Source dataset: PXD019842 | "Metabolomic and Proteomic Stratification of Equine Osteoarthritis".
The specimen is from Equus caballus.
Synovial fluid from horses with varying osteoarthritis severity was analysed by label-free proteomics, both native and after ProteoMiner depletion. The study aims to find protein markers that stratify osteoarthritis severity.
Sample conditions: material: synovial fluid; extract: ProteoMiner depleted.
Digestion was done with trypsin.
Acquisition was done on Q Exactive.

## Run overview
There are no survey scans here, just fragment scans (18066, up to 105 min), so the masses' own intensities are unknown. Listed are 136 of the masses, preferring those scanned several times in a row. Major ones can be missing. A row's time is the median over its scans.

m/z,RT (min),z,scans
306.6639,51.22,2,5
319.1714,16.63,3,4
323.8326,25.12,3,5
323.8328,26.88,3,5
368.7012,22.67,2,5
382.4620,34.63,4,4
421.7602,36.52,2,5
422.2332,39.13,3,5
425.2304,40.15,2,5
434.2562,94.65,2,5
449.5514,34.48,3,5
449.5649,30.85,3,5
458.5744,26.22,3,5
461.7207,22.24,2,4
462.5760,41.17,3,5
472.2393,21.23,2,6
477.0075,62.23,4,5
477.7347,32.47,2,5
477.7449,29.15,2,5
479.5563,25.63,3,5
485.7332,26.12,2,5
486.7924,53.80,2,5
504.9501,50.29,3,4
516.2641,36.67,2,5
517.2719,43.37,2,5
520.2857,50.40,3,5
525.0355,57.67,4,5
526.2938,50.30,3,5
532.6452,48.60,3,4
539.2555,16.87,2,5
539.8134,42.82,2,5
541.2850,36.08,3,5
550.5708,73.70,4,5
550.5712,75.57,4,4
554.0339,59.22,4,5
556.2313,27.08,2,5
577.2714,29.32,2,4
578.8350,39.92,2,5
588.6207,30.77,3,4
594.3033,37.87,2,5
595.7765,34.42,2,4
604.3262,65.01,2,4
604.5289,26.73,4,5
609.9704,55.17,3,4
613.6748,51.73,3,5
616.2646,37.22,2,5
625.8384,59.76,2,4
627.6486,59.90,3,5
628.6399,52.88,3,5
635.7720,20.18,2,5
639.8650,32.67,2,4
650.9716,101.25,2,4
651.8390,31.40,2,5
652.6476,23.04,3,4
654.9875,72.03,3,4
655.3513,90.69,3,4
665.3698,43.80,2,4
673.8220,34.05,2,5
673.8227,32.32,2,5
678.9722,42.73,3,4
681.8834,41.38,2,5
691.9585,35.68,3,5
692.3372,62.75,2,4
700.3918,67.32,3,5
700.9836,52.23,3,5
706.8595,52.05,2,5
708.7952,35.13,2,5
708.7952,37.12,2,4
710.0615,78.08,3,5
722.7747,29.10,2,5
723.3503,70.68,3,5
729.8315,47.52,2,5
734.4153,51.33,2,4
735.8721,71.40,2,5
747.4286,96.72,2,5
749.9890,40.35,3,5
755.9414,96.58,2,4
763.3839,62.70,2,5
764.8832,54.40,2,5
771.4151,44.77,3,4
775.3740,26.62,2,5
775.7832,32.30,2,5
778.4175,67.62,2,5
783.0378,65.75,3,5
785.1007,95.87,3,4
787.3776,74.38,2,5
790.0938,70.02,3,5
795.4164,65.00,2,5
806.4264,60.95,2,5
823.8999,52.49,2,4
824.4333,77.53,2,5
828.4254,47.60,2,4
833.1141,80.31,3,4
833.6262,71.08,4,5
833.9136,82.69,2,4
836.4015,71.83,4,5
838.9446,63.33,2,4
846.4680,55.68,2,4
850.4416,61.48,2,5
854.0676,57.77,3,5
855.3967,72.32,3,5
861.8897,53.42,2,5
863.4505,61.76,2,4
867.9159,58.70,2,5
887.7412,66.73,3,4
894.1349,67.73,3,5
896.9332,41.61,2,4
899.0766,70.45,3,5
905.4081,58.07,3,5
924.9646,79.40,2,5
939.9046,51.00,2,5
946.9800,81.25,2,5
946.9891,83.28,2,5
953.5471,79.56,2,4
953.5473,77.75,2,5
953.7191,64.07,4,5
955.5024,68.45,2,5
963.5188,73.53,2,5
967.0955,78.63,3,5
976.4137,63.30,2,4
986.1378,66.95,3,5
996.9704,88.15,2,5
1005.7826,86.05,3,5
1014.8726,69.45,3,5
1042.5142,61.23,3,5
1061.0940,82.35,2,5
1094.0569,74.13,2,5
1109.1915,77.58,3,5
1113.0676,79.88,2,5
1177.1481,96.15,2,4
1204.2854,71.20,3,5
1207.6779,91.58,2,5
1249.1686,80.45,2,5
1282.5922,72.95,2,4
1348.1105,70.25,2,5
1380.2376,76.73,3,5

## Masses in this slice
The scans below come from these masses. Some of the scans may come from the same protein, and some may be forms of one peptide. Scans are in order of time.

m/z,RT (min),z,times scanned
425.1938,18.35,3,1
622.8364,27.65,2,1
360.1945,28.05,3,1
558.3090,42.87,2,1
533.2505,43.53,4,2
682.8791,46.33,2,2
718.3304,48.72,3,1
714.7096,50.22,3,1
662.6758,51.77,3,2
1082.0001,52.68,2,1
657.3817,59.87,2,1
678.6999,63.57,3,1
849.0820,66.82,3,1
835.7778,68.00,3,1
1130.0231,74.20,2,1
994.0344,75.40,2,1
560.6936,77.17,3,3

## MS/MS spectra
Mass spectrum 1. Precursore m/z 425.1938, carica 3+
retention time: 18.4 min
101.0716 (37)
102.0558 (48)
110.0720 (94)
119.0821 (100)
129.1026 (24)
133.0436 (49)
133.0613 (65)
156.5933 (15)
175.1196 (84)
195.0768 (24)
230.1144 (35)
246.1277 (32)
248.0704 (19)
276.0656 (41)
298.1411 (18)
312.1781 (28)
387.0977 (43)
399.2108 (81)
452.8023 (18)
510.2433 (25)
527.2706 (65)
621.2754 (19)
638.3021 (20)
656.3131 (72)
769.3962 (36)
First choice: TQDC[+57.0215]LEQSHR
Confidence: 99%
Next best: -
Peak assignments:
101.0716 (37) Q immonium
102.0558 (48) E immonium
110.0720 (94) H immonium
119.0821 (100) ?
129.1026 (24) ?
133.0436 (49) C(cam) immonium
133.0613 (65) ?
156.5933 (15) y2(2+)
175.1196 (84) y1
195.0768 (24) ?
230.1144 (35) b2
246.1277 (32) ?
248.0704 (19) DC[+57.0215]-CO internal
276.0656 (41) DC[+57.0215] internal
298.1411 (18) ?
312.1781 (28) y2
387.0977 (43) ?
399.2108 (81) y3
452.8023 (18) ?
510.2433 (25) y4-NH3
527.2706 (65) y4
621.2754 (19) ?
638.3021 (20) y5-H2O
656.3131 (72) y5
769.3962 (36) y6

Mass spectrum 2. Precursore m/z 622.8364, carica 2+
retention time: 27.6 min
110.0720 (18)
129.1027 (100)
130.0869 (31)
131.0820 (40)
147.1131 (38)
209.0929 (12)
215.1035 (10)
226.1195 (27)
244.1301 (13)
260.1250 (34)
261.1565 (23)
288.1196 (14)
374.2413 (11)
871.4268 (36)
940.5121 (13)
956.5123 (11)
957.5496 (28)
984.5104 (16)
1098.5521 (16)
First choice: not identified

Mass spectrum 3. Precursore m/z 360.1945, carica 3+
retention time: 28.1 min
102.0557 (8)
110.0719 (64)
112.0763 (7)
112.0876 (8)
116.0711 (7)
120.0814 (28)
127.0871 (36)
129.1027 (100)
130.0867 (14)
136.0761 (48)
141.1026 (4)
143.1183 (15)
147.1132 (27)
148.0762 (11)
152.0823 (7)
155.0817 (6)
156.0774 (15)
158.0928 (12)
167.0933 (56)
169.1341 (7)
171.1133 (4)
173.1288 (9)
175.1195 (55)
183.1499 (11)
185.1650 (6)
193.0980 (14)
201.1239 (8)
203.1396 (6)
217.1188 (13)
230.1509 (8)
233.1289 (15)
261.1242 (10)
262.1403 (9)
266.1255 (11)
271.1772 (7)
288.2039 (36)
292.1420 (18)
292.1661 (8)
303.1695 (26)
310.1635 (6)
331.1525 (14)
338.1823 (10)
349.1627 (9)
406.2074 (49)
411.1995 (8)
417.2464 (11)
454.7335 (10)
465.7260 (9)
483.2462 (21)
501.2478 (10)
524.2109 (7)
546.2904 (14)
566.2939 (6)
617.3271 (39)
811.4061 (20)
First choice: LGPH[+57.0215]AEELR
Confidence: 90%
Next best: -
Peak assignments:
102.0557 (8) E immonium
110.0719 (64) H immonium
112.0763 (7) ?
112.0876 (8) R-NH3 immonium
116.0711 (7) ?
120.0814 (28) ?
127.0871 (36) ?
129.1027 (100) ?
130.0867 (14) ?
136.0761 (48) ?
141.1026 (4) ?
143.1183 (15) a2
147.1132 (27) ?
148.0762 (11) ?
152.0823 (7) ?
155.0817 (6) ?
156.0774 (15) ?
158.0928 (12) y1-NH3
167.0933 (56) ?
169.1341 (7) ?
171.1133 (4) b2
173.1288 (9) ?
175.1195 (55) y1
183.1499 (11) ?
185.1650 (6) ?
193.0980 (14) ?
201.1239 (8) ?
203.1396 (6) ?
217.1188 (13) ?
230.1509 (8) ?
233.1289 (15) ?
261.1242 (10) ?
262.1403 (9) ?
266.1255 (11) ?
271.1772 (7) y2-NH3
288.2039 (36) y2
292.1420 (18) ?
292.1661 (8) ?
303.1695 (26) ?
310.1635 (6) ?
331.1525 (14) ?
338.1823 (10) ?
349.1627 (9) GPH[+57.0215] internal
406.2074 (49) y6(2+)
411.1995 (8) ?
417.2464 (11) y3
454.7335 (10) y7(2+)
465.7260 (9) ?
483.2462 (21) y8(2+)
501.2478 (10) ?
524.2109 (7) H[+57.0215]AEE internal
546.2904 (14) y4
566.2939 (6) ?
617.3271 (39) y5
811.4061 (20) y6

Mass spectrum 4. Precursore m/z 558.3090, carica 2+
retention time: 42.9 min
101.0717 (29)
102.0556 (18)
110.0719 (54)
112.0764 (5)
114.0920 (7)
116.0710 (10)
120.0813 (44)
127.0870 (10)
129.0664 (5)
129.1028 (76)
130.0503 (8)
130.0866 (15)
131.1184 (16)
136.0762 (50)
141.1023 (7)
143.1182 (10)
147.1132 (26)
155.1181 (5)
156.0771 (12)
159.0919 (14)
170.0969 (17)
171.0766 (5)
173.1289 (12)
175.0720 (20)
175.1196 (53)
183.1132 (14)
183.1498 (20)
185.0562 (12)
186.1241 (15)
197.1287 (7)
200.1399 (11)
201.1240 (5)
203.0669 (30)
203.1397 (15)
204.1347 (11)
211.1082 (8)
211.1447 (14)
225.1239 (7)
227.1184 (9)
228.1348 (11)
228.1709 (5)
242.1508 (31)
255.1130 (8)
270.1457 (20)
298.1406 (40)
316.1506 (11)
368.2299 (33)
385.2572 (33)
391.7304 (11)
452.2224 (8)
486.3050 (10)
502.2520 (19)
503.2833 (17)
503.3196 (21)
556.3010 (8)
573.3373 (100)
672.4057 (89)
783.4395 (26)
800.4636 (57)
First choice: DSLQVSTPLR
Confidence: 99%
Next best: -
Peak assignments:
101.0717 (29) Q immonium
102.0556 (18) ?
110.0719 (54) ?
112.0764 (5) ?
114.0920 (7) ?
116.0710 (10) ?
120.0813 (44) ?
127.0870 (10) ?
129.0664 (5) ?
129.1028 (76) ?
130.0503 (8) ?
130.0866 (15) ?
131.1184 (16) ?
136.0762 (50) ?
141.1023 (7) ?
143.1182 (10) ?
147.1132 (26) ?
155.1181 (5) ?
156.0771 (12) ?
159.0919 (14) ?
170.0969 (17) ?
171.0766 (5) ?
173.1289 (12) SL-CO internal
175.0720 (20) a2
175.1196 (53) y1
183.1132 (14) SL-H2O internal
183.1498 (20) PL-CO internal
185.0562 (12) b2-H2O
186.1241 (15) ?
197.1287 (7) ?
200.1399 (11) QV-CO internal
201.1240 (5) SL internal
203.0669 (30) b2
203.1397 (15) ?
204.1347 (11) ?
211.1082 (8) ?
211.1447 (14) PL internal
225.1239 (7) ?
227.1184 (9) ?
228.1348 (11) QV internal
228.1709 (5) ?
242.1508 (31) LQ internal
255.1130 (8) ?
270.1457 (20) ?
298.1406 (40) b3-H2O
316.1506 (11) b3
368.2299 (33) y3-NH3
385.2572 (33) y3
391.7304 (11) y7-H2O(2+)
452.2224 (8) ?
486.3050 (10) y4
502.2520 (19) ?
503.2833 (17) ?
503.3196 (21) ?
556.3010 (8) ?
573.3373 (100) y5
672.4057 (89) y6
783.4395 (26) y7-NH3
800.4636 (57) y7

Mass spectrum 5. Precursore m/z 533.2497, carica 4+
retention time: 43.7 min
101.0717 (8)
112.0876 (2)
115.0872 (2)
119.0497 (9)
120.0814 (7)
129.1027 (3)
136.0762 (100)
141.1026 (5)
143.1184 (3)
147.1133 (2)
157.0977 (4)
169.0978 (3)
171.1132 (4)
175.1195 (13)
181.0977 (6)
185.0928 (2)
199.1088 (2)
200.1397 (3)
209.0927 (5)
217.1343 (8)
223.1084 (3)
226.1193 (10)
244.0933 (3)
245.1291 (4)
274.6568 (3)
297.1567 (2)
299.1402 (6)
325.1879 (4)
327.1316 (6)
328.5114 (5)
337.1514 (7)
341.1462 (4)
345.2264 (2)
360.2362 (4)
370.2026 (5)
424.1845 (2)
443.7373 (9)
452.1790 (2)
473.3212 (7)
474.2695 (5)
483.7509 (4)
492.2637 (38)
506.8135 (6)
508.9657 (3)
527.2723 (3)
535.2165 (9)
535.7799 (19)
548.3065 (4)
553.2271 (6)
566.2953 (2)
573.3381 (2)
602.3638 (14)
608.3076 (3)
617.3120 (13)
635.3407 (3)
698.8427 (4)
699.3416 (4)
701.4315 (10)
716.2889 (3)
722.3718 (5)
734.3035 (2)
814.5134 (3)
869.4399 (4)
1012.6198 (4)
First choice: EPQDTYYYSPFSSPHRR
Confidence: 90%
Next best: -
Peak assignments:
101.0717 (8) Q immonium
112.0876 (2) R-NH3 immonium
115.0872 (2) ?
119.0497 (9) ?
120.0814 (7) F immonium
129.1027 (3) ?
136.0762 (100) Y immonium
141.1026 (5) ?
143.1184 (3) ?
147.1133 (2) ?
157.0977 (4) SP-CO internal
169.0978 (3) ?
171.1132 (4) ?
175.1195 (13) y1
181.0977 (6) ?
185.0928 (2) SP internal
199.1088 (2) a2
200.1397 (3) ?
209.0927 (5) b2-H2O
217.1343 (8) PF-CO internal
223.1084 (3) ?
226.1193 (10) PQ internal
244.0933 (3) QD internal
245.1291 (4) PF internal
274.6568 (3) y4-NH3(2+)
297.1567 (2) ?
299.1402 (6) ?
325.1879 (4) ?
327.1316 (6) ?
328.5114 (5) y8(3+)
337.1514 (7) b3-H2O
341.1462 (4) PQD internal
345.2264 (2) ?
360.2362 (4) ?
370.2026 (5) y6(2+)
424.1845 (2) ?
443.7373 (9) y7(2+)
452.1790 (2) b4-H2O
473.3212 (7) ?
474.2695 (5) ?
483.7509 (4) y8-NH3(2+)
492.2637 (38) y8(2+)
506.8135 (6) ?
508.9657 (3) ?
527.2723 (3) ?
535.2165 (9) ?
535.7799 (19) y9(2+)
548.3065 (4) y4-NH3
553.2271 (6) b5-H2O
566.2953 (2) ?
573.3381 (2) ?
602.3638 (14) ?
608.3076 (3) y10-H2O(2+)
617.3120 (13) y10(2+)
635.3407 (3) y5-NH3
698.8427 (4) y11(2+)
699.3416 (4) y11(2+) iso1
701.4315 (10) ?
716.2889 (3) b6-H2O
722.3718 (5) y6-NH3
734.3035 (2) b6
814.5134 (3) ?
869.4399 (4) y7-NH3
1012.6198 (4) ?

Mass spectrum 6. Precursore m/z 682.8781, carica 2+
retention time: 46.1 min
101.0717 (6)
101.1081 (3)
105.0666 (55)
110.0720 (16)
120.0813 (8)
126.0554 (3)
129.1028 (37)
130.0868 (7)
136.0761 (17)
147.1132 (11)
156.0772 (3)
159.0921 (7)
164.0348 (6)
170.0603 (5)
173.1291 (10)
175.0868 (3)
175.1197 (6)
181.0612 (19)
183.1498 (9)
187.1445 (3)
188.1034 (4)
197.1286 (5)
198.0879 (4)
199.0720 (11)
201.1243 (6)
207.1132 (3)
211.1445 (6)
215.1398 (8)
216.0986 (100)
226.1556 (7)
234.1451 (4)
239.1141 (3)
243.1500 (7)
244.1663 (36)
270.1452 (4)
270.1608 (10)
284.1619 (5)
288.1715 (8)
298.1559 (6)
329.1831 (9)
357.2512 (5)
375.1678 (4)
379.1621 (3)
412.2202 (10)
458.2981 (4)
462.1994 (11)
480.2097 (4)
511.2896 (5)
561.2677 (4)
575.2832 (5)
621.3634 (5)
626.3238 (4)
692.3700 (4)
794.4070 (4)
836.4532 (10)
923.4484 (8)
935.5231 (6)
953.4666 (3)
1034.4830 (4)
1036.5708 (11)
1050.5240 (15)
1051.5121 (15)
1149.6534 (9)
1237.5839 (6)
First choice: SQLTVSQYTLPK
Confidence: 99%
Next best: -
Peak assignments:
101.0717 (6) Q immonium
101.1081 (3) K immonium
105.0666 (55) ?
110.0720 (16) ?
120.0813 (8) ?
126.0554 (3) ?
129.1028 (37) y1-H2O
130.0868 (7) y1-NH3
136.0761 (17) Y immonium
147.1132 (11) y1
156.0772 (3) ?
159.0921 (7) ?
164.0348 (6) ?
170.0603 (5) ?
173.1291 (10) TV-CO internal
175.0868 (3) ?
175.1197 (6) ?
181.0612 (19) ?
183.1498 (9) LP-CO internal
187.1445 (3) LT-CO internal
188.1034 (4) a2
197.1286 (5) LT-H2O internal
198.0879 (4) b2-H2O
199.0720 (11) b2-NH3
201.1243 (6) TV internal
207.1132 (3) ?
211.1445 (6) LP internal
215.1398 (8) LT internal
216.0986 (100) b2
226.1556 (7) y2-H2O
234.1451 (4) ?
239.1141 (3) ?
243.1500 (7) ?
244.1663 (36) y2
270.1452 (4) ?
270.1608 (10) ?
284.1619 (5) ?
288.1715 (8) ?
298.1559 (6) ?
329.1831 (9) b3
357.2512 (5) y3
375.1678 (4) ?
379.1621 (3) SQY internal
412.2202 (10) b4-H2O
458.2981 (4) y4
462.1994 (11) ?
480.2097 (4) SQYT internal
511.2896 (5) b5-H2O
561.2677 (4) ?
575.2832 (5) ?
621.3634 (5) y5
626.3238 (4) ?
692.3700 (4) ?
794.4070 (4) ?
836.4532 (10) y7
923.4484 (8) ?
935.5231 (6) y8
953.4666 (3) ?
1034.4830 (4) ?
1036.5708 (11) y9
1050.5240 (15) ?
1051.5121 (15) ?
1149.6534 (9) y10
1237.5839 (6) ?
Probably co-isolated: KWQEEVEVYR/2 at m/z 683.35, with y1 at 175.1197, y6 at 794.4070, y7 at 923.4484, y8 at 1051.5121, y9 at 1237.5839

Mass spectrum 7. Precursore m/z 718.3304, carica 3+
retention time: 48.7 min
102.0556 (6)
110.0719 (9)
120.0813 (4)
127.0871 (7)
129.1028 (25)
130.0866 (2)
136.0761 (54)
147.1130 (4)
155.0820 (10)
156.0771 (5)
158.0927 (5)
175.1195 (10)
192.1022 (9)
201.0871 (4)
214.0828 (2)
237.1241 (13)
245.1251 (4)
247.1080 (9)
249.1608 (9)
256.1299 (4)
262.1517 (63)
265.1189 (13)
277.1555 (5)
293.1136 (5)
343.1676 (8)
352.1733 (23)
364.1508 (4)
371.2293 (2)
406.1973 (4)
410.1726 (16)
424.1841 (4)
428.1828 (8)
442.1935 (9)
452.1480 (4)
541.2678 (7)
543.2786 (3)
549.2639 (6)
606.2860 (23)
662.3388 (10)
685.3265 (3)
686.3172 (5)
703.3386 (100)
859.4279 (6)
First choice: YTYIYEAESSSGVPGTADSR
Confidence: 90%
Next best: -
Peak assignments:
102.0556 (6) E immonium
110.0719 (9) ?
120.0813 (4) ?
127.0871 (7) PG-CO internal
129.1028 (25) ?
130.0866 (2) ?
136.0761 (54) Y immonium
147.1130 (4) ?
155.0820 (10) PG internal
156.0771 (5) ?
158.0927 (5) y1-NH3
175.1195 (10) y1
192.1022 (9) ?
201.0871 (4) EA internal
214.0828 (2) ?
237.1241 (13) a2
245.1251 (4) y2-NH3
247.1080 (9) b2-H2O
249.1608 (9) YI-CO internal
256.1299 (4) PGT internal
262.1517 (63) y2
265.1189 (13) b2
277.1555 (5) YI internal
293.1136 (5) YE internal
343.1676 (8) y7-H2O(2+)
352.1733 (23) y7(2+)
364.1508 (4) YEA internal
371.2293 (2) ?
406.1973 (4) IYE internal
410.1726 (16) b3-H2O
424.1841 (4) ?
428.1828 (8) b3
442.1935 (9) PGTAD internal
452.1480 (4) ?
541.2678 (7) b4
543.2786 (3) ?
549.2639 (6) y5
606.2860 (23) y6
662.3388 (10) ?
685.3265 (3) y7-H2O
686.3172 (5) b5-H2O
703.3386 (100) y7
859.4279 (6) y9

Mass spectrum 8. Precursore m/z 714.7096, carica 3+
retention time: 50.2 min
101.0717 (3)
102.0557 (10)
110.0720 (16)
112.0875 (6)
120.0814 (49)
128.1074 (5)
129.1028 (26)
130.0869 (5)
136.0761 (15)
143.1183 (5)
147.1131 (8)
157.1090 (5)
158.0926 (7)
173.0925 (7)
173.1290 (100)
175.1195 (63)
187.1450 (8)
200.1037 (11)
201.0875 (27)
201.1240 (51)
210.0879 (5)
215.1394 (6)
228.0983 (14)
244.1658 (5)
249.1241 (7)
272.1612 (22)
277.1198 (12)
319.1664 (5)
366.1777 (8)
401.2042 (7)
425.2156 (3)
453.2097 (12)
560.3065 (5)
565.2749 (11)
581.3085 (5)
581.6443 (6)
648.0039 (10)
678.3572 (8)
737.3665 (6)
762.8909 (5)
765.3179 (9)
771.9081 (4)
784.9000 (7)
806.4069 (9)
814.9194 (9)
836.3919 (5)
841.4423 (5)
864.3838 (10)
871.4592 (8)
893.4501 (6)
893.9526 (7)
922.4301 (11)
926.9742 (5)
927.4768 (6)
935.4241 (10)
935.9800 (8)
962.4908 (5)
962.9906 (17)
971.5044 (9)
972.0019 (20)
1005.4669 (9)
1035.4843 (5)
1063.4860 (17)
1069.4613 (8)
First choice: SLAELSGHLDRQVEEFRR
Confidence: 90%
Next best: -
Peak assignments:
101.0717 (3) Q immonium
102.0557 (10) E immonium
110.0720 (16) H immonium
112.0875 (6) R-NH3 immonium
120.0814 (49) F immonium
128.1074 (5) ?
129.1028 (26) ?
130.0869 (5) ?
136.0761 (15) ?
143.1183 (5) ?
147.1131 (8) ?
157.1090 (5) y1-H2O
158.0926 (7) y1-NH3
173.0925 (7) AE-CO internal
173.1290 (100) a2
175.1195 (63) y1
187.1450 (8) ?
200.1037 (11) ?
201.0875 (27) AE internal
201.1240 (51) b2
210.0879 (5) ?
215.1394 (6) ?
228.0983 (14) ?
244.1658 (5) a3
249.1241 (7) EF-CO internal
272.1612 (22) b3
277.1198 (12) EF internal
319.1664 (5) ?
366.1777 (8) HLD internal
401.2042 (7) b4
425.2156 (3) ?
453.2097 (12) ?
560.3065 (5) y8(2+)
565.2749 (11) ?
581.3085 (5) b11-H2O(2+)
581.6443 (6) ?
648.0039 (10) y16(3+)
678.3572 (8) ?
737.3665 (6) ?
762.8909 (5) y12-NH3(2+)
765.3179 (9) ?
771.9081 (4) ?
784.9000 (7) ?
806.4069 (9) y13-NH3(2+)
814.9194 (9) y13(2+)
836.3919 (5) ?
841.4423 (5) ?
864.3838 (10) ?
871.4592 (8) y14(2+)
893.4501 (6) ?
893.9526 (7) ?
922.4301 (11) ?
926.9742 (5) y15-H2O(2+)
927.4768 (6) y15-NH3(2+)
935.4241 (10) ?
935.9800 (8) y15(2+)
962.4908 (5) y16-H2O(2+)
962.9906 (17) y16-NH3(2+)
971.5044 (9) y16(2+)
972.0019 (20) y16(2+) iso1
1005.4669 (9) ?
1035.4843 (5) ?
1063.4860 (17) ?
1069.4613 (8) ?

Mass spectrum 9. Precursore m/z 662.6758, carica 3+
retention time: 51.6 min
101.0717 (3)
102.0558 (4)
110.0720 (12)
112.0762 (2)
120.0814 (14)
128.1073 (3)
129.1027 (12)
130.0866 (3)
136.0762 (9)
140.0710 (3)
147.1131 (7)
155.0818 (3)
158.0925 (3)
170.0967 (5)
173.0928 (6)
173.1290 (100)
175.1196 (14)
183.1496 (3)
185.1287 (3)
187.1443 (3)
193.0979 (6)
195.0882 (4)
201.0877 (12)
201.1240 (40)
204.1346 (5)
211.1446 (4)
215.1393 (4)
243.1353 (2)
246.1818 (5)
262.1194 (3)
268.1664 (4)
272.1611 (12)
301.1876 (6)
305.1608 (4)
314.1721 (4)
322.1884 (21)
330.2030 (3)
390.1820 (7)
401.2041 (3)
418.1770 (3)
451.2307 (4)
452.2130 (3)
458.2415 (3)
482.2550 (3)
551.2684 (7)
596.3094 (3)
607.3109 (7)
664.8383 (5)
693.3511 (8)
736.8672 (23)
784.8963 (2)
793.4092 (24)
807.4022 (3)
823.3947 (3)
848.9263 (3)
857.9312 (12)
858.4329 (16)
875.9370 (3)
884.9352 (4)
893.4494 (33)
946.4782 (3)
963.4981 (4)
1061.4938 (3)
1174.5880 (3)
Against scan 8, this peptide measures about 156.10 Da lighter. Shared peaks include that scan's b2, b3, b4 and y1. Shifted by that mass, divided by the ion's charge: scan 8's y8(2+) to 482.2550 (y7(2+) here), y13(2+) to 736.8672 (y12(2+) here), y14(2+) to 793.4092 (y13(2+) here), y15(2+) to 857.9312 (y14(2+) here), y16(2+) to 893.4494 (y15(2+) here).
First choice: SLAELSGHLDRQVEEFR
Confidence: 99%
Next best: -
Peak assignments:
101.0717 (3) Q immonium
102.0558 (4) E immonium
110.0720 (12) H immonium
112.0762 (2) ?
120.0814 (14) F immonium
128.1073 (3) ?
129.1027 (12) ?
130.0866 (3) ?
136.0762 (9) ?
140.0710 (3) ?
147.1131 (7) ?
155.0818 (3) ?
158.0925 (3) y1-NH3
170.0967 (5) ?
173.0928 (6) AE-CO internal
173.1290 (100) a2
175.1196 (14) y1
183.1496 (3) ?
185.1287 (3) LA internal
187.1443 (3) ?
193.0979 (6) ?
195.0882 (4) GH internal
201.0877 (12) AE internal
201.1240 (40) b2
204.1346 (5) ?
211.1446 (4) ?
215.1393 (4) EL-CO internal
243.1353 (2) EL internal
246.1818 (5) ?
262.1194 (3) ?
268.1664 (4) ?
272.1611 (12) b3
301.1876 (6) ?
305.1608 (4) y2-NH3
314.1721 (4) LAE internal
322.1884 (21) y2
330.2030 (3) ?
390.1820 (7) ?
401.2041 (3) b4
418.1770 (3) ?
451.2307 (4) y3
452.2130 (3) ?
458.2415 (3) ?
482.2550 (3) y7(2+)
551.2684 (7) ?
596.3094 (3) y9(2+)
607.3109 (7) ?
664.8383 (5) y10(2+)
693.3511 (8) y11(2+)
736.8672 (23) y12(2+)
784.8963 (2) y13-NH3(2+)
793.4092 (24) y13(2+)
807.4022 (3) y6
823.3947 (3) ?
848.9263 (3) y14-H2O(2+)
857.9312 (12) y14(2+)
858.4329 (16) y14(2+) iso1
875.9370 (3) ?
884.9352 (4) y15-NH3(2+)
893.4494 (33) y15(2+)
946.4782 (3) y7-NH3
963.4981 (4) y7
1061.4938 (3) y8-NH3
1174.5880 (3) y9-NH3

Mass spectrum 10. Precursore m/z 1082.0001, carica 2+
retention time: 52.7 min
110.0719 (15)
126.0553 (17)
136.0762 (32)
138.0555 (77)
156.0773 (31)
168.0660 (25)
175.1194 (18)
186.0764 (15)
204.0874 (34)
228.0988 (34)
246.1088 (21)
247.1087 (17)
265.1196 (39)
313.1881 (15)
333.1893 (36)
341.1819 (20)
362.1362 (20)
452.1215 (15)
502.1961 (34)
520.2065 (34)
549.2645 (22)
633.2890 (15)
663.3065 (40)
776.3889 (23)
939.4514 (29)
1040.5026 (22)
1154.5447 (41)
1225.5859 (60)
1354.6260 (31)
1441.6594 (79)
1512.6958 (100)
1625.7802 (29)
First choice: EYSGTIASEANTYLNSEGTR
Confidence: 99%
Next best: -
Peak assignments:
110.0719 (15) ?
126.0553 (17) ?
136.0762 (32) Y immonium
138.0555 (77) ?
156.0773 (31) ?
168.0660 (25) ?
175.1194 (18) y1
186.0764 (15) ?
204.0874 (34) ?
228.0988 (34) SGT-H2O internal
246.1088 (21) SGT internal
247.1087 (17) ?
265.1196 (39) a2
313.1881 (15) ?
333.1893 (36) y3
341.1819 (20) ?
362.1362 (20) b3-H2O
452.1215 (15) ?
502.1961 (34) ?
520.2065 (34) b5-H2O
549.2645 (22) y5
633.2890 (15) b6-H2O
663.3065 (40) y6
776.3889 (23) y7
939.4514 (29) y8
1040.5026 (22) y9
1154.5447 (41) y10
1225.5859 (60) y11
1354.6260 (31) y12
1441.6594 (79) y13
1512.6958 (100) y14
1625.7802 (29) y15

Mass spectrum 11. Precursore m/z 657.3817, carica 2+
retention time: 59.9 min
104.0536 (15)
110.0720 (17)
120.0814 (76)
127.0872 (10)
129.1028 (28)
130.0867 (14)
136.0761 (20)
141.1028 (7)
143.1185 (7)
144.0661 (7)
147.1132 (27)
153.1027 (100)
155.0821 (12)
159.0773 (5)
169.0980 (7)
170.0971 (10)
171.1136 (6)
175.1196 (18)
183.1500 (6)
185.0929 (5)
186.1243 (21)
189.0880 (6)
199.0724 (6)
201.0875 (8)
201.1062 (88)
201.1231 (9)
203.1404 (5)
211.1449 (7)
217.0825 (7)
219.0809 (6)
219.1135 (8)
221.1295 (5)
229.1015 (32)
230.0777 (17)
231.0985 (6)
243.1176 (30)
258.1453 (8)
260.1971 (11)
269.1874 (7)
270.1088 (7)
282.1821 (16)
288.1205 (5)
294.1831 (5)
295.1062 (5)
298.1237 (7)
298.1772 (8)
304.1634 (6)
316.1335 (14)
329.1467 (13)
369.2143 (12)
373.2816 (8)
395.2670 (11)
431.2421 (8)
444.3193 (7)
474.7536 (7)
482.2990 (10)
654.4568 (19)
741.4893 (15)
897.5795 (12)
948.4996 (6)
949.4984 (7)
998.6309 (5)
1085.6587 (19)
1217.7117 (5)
First choice: PMSTGVSPLALIK
Confidence: 90%
Next best: -
Peak assignments:
104.0536 (15) M immonium
110.0720 (17) ?
120.0814 (76) ?
127.0872 (10) ?
129.1028 (28) y1-H2O
130.0867 (14) y1-NH3
136.0761 (20) ?
141.1028 (7) ?
143.1185 (7) ?
144.0661 (7) ?
147.1132 (27) y1
153.1027 (100) ?
155.0821 (12) ?
159.0773 (5) ?
169.0980 (7) ?
170.0971 (10) ?
171.1136 (6) ?
175.1196 (18) ?
183.1500 (6) ?
185.0929 (5) ?
186.1243 (21) ?
189.0880 (6) ?
199.0724 (6) ?
201.0875 (8) ?
201.1062 (88) a2
201.1231 (9) ?
203.1404 (5) ?
211.1449 (7) ?
217.0825 (7) ?
219.0809 (6) ?
219.1135 (8) ?
221.1295 (5) ?
229.1015 (32) b2
230.0777 (17) ?
231.0985 (6) ?
243.1176 (30) ?
258.1453 (8) TGV internal
260.1971 (11) y2
269.1874 (7) ?
270.1088 (7) ?
282.1821 (16) PLA internal
288.1205 (5) ?
294.1831 (5) ?
295.1062 (5) ?
298.1237 (7) b3-H2O
298.1772 (8) SPL internal
304.1634 (6) ?
316.1335 (14) b3
329.1467 (13) ?
369.2143 (12) SPLA internal
373.2816 (8) y3
395.2670 (11) PLAL internal
431.2421 (8) ?
444.3193 (7) y4
474.7536 (7) ?
482.2990 (10) ?
654.4568 (19) y6
741.4893 (15) y7
897.5795 (12) y9
948.4996 (6) ?
949.4984 (7) ?
998.6309 (5) y10
1085.6587 (19) y11
1217.7117 (5) ?

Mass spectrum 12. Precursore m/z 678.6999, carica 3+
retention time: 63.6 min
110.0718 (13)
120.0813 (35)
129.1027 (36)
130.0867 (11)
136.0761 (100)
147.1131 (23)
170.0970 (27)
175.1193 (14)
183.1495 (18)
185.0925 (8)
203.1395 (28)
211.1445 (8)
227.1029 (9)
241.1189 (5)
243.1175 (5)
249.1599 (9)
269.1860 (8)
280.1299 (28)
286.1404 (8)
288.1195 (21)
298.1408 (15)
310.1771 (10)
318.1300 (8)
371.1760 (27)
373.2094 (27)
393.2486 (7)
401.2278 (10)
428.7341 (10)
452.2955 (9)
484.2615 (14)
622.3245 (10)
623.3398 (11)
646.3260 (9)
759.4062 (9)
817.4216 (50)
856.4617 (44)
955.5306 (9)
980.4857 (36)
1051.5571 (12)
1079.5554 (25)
First choice: RPVTFTDYVVPLC[+57.0215]LPEK
Confidence: 99%
Next best: -
Peak assignments:
110.0718 (13) ?
120.0813 (35) F immonium
129.1027 (36) y1-H2O
130.0867 (11) y1-NH3
136.0761 (100) Y immonium
147.1131 (23) y1
170.0970 (27) ?
175.1193 (14) ?
183.1495 (18) PL-CO internal
185.0925 (8) ?
203.1395 (28) ?
211.1445 (8) PL internal
227.1029 (9) PE internal
241.1189 (5) ?
243.1175 (5) ?
249.1599 (9) ?
269.1860 (8) ?
280.1299 (28) ?
286.1404 (8) ?
288.1195 (21) ?
298.1408 (15) ?
310.1771 (10) ?
318.1300 (8) ?
371.1760 (27) PLC[+57.0215] internal
373.2094 (27) y3
393.2486 (7) ?
401.2278 (10) ?
428.7341 (10) y7(2+)
452.2955 (9) ?
484.2615 (14) PLC[+57.0215]L internal
622.3245 (10) ?
623.3398 (11) ?
646.3260 (9) y5
759.4062 (9) y6
817.4216 (50) b7
856.4617 (44) y7
955.5306 (9) y8
980.4857 (36) b8
1051.5571 (12) a9
1079.5554 (25) b9

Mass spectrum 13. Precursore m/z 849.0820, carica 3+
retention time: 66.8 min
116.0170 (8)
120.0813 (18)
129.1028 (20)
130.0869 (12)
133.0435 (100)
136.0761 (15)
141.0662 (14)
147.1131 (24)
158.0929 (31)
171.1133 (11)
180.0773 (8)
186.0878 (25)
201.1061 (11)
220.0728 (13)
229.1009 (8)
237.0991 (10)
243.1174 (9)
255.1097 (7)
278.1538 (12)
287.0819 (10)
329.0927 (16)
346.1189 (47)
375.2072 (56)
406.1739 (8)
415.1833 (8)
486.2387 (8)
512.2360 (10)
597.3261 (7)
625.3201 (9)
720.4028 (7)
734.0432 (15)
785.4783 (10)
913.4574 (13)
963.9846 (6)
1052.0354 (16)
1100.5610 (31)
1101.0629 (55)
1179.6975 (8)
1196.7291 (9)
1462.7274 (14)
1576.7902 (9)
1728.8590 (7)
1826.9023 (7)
First choice: NAC[+57.0215]PPTSELLGSPDRLFWEPMK
Confidence: 90%
Next best: -
Peak assignments:
116.0170 (8) ?
120.0813 (18) F immonium
129.1028 (20) y1-H2O
130.0869 (12) y1-NH3
133.0435 (100) C(cam) immonium
136.0761 (15) ?
141.0662 (14) ?
147.1131 (24) y1
158.0929 (31) a2
171.1133 (11) LG internal
180.0773 (8) ?
186.0878 (25) b2
201.1061 (11) PM-CO internal
220.0728 (13) ?
229.1009 (8) PM internal
237.0991 (10) ?
243.1174 (9) ?
255.1097 (7) ?
278.1538 (12) y2
287.0819 (10) ?
329.0927 (16) b3-NH3
346.1189 (47) b3
375.2072 (56) y3
406.1739 (8) ?
415.1833 (8) PTSE internal
486.2387 (8) y4-H2O
512.2360 (10) PPTSE internal
597.3261 (7) ?
625.3201 (9) PPTSEL internal
720.4028 (7) ?
734.0432 (15) y19(3+)
785.4783 (10) ?
913.4574 (13) ?
963.9846 (6) ?
1052.0354 (16) y18(2+)
1100.5610 (31) y19(2+)
1101.0629 (55) y19(2+) iso1
1179.6975 (8) ?
1196.7291 (9) ?
1462.7274 (14) y12
1576.7902 (9) ?
1728.8590 (7) ?
1826.9023 (7) ?

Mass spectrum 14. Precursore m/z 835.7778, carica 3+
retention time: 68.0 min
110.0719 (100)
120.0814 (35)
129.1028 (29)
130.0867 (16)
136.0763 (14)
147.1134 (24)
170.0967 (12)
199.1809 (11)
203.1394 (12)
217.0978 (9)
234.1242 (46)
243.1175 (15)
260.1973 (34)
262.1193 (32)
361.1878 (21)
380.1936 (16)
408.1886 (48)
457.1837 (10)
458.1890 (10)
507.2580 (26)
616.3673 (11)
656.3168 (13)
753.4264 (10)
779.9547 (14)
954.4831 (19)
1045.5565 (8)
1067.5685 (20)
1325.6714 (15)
First choice: NFVASHIANILNSEELHIQDLK
Confidence: 90%
Next best: -
Peak assignments:
110.0719 (100) H immonium
120.0814 (35) F immonium
129.1028 (29) y1-H2O
130.0867 (16) y1-NH3
136.0763 (14) ?
147.1134 (24) y1
170.0967 (12) ?
199.1809 (11) ?
203.1394 (12) ?
217.0978 (9) ?
234.1242 (46) a2
243.1175 (15) ?
260.1973 (34) y2
262.1193 (32) b2
361.1878 (21) b3
380.1936 (16) ELH internal
408.1886 (48) ?
457.1837 (10) ?
458.1890 (10) ?
507.2580 (26) ?
616.3673 (11) y5
656.3168 (13) b6
753.4264 (10) y6
779.9547 (14) ?
954.4831 (19) b9
1045.5565 (8) ?
1067.5685 (20) b10
1325.6714 (15) y11

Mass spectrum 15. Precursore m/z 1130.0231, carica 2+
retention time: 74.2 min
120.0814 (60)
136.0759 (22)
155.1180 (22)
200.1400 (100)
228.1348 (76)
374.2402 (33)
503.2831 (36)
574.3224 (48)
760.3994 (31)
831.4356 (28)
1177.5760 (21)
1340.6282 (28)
First choice: NLTDFAEQYSMQAWAENLK
Confidence: 90%
Next best: -
Peak assignments:
120.0814 (60) F immonium
136.0759 (22) Y immonium
155.1180 (22) ?
200.1400 (100) a2
228.1348 (76) b2
374.2402 (33) y3
503.2831 (36) y4
574.3224 (48) y5
760.3994 (31) y6
831.4356 (28) y7
1177.5760 (21) y10
1340.6282 (28) y11

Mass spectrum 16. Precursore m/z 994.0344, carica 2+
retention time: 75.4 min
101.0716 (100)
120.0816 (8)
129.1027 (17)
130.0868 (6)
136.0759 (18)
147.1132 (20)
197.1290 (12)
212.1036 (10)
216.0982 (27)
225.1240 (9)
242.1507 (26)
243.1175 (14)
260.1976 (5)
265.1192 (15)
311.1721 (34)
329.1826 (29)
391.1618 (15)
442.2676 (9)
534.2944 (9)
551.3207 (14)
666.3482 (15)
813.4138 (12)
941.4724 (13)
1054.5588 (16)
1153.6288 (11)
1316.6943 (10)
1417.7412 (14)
First choice: LSQLQTYVIQFDQYIK
Confidence: 98%
Next best: -
Peak assignments:
101.0716 (100) Q immonium
120.0816 (8) F immonium
129.1027 (17) y1-H2O
130.0868 (6) y1-NH3
136.0759 (18) Y immonium
147.1132 (20) y1
197.1290 (12) ?
212.1036 (10) ?
216.0982 (27) SQ internal
225.1240 (9) ?
242.1507 (26) QL internal
243.1175 (14) ?
260.1976 (5) y2
265.1192 (15) TY internal
311.1721 (34) b3-H2O
329.1826 (29) b3
391.1618 (15) QFD internal
442.2676 (9) b4
534.2944 (9) y4-NH3
551.3207 (14) y4
666.3482 (15) y5
813.4138 (12) y6
941.4724 (13) y7
1054.5588 (16) y8
1153.6288 (11) y9
1316.6943 (10) y10
1417.7412 (14) y11

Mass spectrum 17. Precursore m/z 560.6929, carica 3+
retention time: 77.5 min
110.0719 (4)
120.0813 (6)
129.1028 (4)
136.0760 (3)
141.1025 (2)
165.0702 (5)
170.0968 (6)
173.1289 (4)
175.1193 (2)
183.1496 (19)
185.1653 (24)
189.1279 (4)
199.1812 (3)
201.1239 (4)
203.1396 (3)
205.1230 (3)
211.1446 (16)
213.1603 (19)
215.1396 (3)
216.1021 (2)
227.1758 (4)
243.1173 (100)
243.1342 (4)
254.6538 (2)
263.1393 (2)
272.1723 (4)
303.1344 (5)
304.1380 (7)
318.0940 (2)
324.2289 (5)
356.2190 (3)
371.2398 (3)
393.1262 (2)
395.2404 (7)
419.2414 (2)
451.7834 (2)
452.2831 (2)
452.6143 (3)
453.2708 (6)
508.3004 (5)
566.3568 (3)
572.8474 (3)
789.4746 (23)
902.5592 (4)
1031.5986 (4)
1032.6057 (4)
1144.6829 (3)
First choice: LVLPLLELPALHVPR
Confidence: 99%
Next best: -
Peak assignments:
110.0719 (4) H immonium
120.0813 (6) ?
129.1028 (4) ?
136.0760 (3) ?
141.1025 (2) ?
165.0702 (5) ?
170.0968 (6) ?
173.1289 (4) ?
175.1193 (2) y1
183.1496 (19) ?
185.1653 (24) a2
189.1279 (4) ?
199.1812 (3) ?
201.1239 (4) ?
203.1396 (3) ?
205.1230 (3) ?
211.1446 (16) ?
213.1603 (19) b2
215.1396 (3) ?
216.1021 (2) ?
227.1758 (4) ?
243.1173 (100) ?
243.1342 (4) ?
254.6538 (2) y4(2+)
263.1393 (2) ?
272.1723 (4) y2
303.1344 (5) ?
304.1380 (7) ?
318.0940 (2) ?
324.2289 (5) LPL internal
356.2190 (3) LLE internal
371.2398 (3) y3
393.1262 (2) ?
395.2404 (7) y7(2+)
419.2414 (2) PALH internal
451.7834 (2) y8(2+)
452.2831 (2) y8(2+) iso1
452.6143 (3) ?
453.2708 (6) PLLE internal
508.3004 (5) y4
566.3568 (3) PLLEL internal
572.8474 (3) y10(2+)
789.4746 (23) y7
902.5592 (4) y8
1031.5986 (4) y9
1032.6057 (4) y9 iso1
1144.6829 (3) y10

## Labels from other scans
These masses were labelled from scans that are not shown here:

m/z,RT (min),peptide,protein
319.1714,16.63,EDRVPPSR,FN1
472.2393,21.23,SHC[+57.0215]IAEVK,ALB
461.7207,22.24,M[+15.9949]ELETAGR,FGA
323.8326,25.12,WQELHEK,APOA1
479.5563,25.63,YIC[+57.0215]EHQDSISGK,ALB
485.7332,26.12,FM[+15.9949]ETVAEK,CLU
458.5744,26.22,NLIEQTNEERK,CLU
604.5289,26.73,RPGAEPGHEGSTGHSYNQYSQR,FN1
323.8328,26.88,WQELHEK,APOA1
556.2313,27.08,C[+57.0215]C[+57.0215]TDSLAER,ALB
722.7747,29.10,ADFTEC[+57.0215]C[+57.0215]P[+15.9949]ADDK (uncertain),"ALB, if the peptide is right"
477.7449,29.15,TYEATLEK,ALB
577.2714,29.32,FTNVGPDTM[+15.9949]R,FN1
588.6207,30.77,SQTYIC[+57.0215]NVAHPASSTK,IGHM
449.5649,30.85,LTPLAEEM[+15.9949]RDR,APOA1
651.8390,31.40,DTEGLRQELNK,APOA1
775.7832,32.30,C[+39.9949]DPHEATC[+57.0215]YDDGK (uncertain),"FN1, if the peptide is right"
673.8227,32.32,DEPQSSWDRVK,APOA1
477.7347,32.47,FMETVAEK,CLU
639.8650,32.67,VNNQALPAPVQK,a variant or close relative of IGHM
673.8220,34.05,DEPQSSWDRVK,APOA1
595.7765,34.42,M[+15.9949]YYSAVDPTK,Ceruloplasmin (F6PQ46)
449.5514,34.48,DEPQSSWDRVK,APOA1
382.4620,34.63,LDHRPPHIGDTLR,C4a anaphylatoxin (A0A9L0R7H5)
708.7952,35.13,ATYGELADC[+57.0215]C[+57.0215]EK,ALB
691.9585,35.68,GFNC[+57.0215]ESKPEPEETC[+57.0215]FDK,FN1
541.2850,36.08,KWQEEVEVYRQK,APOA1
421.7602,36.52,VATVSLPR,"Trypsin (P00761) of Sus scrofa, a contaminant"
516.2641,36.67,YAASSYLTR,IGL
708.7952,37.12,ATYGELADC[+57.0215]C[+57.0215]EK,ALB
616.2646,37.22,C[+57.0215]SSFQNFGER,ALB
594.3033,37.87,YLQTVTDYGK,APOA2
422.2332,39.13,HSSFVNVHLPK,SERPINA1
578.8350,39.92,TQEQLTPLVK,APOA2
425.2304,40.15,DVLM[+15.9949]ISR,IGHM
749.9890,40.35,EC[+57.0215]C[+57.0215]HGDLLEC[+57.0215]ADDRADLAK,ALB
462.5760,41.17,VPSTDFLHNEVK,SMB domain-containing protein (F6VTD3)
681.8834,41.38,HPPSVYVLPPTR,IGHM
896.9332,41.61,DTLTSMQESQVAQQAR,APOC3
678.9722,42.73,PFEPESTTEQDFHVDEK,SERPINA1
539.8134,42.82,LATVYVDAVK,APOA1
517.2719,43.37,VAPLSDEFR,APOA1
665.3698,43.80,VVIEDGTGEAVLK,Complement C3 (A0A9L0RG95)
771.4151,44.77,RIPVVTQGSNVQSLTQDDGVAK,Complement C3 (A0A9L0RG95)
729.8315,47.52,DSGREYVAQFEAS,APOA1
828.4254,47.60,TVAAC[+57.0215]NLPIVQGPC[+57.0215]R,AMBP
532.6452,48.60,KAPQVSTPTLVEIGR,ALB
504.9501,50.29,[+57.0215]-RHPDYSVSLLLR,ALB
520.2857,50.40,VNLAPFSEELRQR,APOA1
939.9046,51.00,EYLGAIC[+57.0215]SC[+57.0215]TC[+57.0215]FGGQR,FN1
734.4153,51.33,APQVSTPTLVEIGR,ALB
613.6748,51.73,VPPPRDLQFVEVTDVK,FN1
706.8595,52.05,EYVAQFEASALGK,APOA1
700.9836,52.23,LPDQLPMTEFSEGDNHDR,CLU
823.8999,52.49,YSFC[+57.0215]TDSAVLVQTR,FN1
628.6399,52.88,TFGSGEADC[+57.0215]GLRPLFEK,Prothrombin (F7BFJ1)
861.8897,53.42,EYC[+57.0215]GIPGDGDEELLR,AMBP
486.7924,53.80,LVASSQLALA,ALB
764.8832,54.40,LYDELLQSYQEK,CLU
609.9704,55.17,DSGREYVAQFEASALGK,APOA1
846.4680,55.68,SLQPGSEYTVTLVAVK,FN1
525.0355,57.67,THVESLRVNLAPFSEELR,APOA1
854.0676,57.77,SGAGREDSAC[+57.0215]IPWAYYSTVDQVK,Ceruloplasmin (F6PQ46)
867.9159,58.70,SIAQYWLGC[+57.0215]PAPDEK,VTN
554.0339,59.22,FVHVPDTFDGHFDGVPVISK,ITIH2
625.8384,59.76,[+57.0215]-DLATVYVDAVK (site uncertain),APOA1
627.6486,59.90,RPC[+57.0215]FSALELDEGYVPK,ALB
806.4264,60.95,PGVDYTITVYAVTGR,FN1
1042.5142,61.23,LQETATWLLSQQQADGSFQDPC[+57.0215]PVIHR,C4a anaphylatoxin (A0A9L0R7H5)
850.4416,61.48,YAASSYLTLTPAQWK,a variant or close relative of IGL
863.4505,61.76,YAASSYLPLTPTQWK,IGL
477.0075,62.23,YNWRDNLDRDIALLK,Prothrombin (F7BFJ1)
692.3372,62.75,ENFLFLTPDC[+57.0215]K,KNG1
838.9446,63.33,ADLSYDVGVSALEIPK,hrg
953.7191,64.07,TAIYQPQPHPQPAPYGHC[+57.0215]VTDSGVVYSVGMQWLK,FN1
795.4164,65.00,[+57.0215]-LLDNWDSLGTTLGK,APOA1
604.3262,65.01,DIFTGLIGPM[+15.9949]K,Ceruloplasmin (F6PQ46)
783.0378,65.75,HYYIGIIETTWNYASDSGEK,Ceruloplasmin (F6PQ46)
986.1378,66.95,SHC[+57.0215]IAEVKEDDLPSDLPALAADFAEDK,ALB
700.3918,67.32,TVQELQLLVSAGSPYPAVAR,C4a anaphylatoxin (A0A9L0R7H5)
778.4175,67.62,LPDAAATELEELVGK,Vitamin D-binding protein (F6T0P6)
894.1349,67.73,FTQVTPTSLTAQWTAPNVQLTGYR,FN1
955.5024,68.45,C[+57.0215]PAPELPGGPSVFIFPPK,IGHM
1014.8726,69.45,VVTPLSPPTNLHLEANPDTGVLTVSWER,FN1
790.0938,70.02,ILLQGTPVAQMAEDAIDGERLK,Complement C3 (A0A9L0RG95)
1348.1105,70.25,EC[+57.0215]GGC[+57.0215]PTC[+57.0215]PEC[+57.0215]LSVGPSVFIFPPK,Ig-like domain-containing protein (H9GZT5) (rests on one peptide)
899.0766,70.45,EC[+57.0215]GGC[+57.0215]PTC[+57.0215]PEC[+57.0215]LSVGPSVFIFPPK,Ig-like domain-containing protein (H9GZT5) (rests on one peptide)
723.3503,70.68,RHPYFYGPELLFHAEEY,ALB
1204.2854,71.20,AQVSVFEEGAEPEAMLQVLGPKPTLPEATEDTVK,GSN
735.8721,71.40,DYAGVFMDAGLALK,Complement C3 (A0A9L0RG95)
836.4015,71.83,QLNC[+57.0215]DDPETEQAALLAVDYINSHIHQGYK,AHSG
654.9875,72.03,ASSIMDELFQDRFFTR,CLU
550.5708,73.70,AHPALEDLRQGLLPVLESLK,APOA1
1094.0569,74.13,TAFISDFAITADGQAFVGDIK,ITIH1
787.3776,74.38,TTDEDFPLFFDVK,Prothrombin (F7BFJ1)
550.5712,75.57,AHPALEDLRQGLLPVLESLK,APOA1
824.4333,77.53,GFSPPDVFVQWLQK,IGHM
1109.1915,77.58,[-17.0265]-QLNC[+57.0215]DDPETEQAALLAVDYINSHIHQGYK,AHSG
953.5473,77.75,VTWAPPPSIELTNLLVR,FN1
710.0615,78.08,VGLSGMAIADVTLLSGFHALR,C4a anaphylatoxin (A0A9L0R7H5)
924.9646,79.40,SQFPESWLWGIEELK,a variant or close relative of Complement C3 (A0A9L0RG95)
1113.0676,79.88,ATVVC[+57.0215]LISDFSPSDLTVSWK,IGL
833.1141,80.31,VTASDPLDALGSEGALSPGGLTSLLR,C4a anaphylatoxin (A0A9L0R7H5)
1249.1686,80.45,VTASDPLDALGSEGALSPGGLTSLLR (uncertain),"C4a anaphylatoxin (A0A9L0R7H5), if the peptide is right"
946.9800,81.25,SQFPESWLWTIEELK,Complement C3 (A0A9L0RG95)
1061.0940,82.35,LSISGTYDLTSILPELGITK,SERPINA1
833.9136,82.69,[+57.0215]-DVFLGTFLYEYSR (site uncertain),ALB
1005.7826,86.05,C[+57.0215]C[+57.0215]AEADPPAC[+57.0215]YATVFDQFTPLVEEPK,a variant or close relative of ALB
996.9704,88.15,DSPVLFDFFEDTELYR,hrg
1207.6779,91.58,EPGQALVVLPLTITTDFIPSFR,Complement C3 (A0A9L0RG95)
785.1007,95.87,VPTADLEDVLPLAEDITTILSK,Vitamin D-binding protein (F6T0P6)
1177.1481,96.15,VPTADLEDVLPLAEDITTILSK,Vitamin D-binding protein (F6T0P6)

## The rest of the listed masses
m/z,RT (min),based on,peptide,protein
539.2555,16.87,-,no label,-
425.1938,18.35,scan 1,TQDC[+57.0215]LEQSHR,Coagulation factor VII (F7ABW7)
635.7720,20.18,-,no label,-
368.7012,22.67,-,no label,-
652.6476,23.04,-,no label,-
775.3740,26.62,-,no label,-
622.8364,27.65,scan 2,no label,-
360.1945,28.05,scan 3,LGPH[+57.0215]AEELR,APOA4
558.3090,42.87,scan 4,DSLQVSTPLR,PROS1
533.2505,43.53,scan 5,EPQDTYYYSPFSSPHRR,CLU
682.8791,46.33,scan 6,SQLTVSQYTLPK,APOB
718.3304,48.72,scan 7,YTYIYEAESSSGVPGTADSR,APOB
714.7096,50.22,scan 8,SLAELSGHLDRQVEEFRR,APOA4
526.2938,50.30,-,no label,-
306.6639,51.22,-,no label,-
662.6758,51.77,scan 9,SLAELSGHLDRQVEEFR,APOA4
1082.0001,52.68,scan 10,EYSGTIASEANTYLNSEGTR,APOB
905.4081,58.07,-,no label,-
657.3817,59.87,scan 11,PMSTGVSPLALIK,-
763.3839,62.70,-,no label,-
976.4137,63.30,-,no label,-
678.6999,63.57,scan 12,RPVTFTDYVVPLC[+57.0215]LPEK,Coagulation factor VII (F7ABW7)
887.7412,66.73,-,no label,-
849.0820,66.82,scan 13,NAC[+57.0215]PPTSELLGSPDRLFWEPMK,GPX3
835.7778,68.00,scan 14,NFVASHIANILNSEELHIQDLK,APOB
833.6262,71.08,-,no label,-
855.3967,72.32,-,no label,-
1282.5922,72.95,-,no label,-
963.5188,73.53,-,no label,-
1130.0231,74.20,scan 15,NLTDFAEQYSMQAWAENLK,APOB
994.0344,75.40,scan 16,LSQLQTYVIQFDQYIK,APOB
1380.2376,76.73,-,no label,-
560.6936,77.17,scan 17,LVLPLLELPALHVPR,APOB
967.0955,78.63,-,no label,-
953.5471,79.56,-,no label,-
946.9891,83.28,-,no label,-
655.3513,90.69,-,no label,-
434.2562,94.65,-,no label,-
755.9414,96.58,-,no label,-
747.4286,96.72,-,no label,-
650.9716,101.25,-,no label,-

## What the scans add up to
- Scans 1 and 12: 2 peptides of Coagulation factor VII (F7, F7ABW7). These scans cover residues 290-306 and 347-356 of its 446 residues.
- Scans 3, 8 and 9: 3 peptides of Apolipoprotein A-IV (APOA4, A0A5F5PEE6). These scans cover residues 135-143 and 288-305 of its 381 residues.
- Scans 6, 7, 10, 14, 15, 16 and 17: 7 peptides of Apolipoprotein B (APOB, A0A3Q2HRX3). These scans cover residues 47-66, 586-607, 2165-2180, 2555-2573, 3288-3302, 3500-3519 and 3810-3821 of its 4562 residues.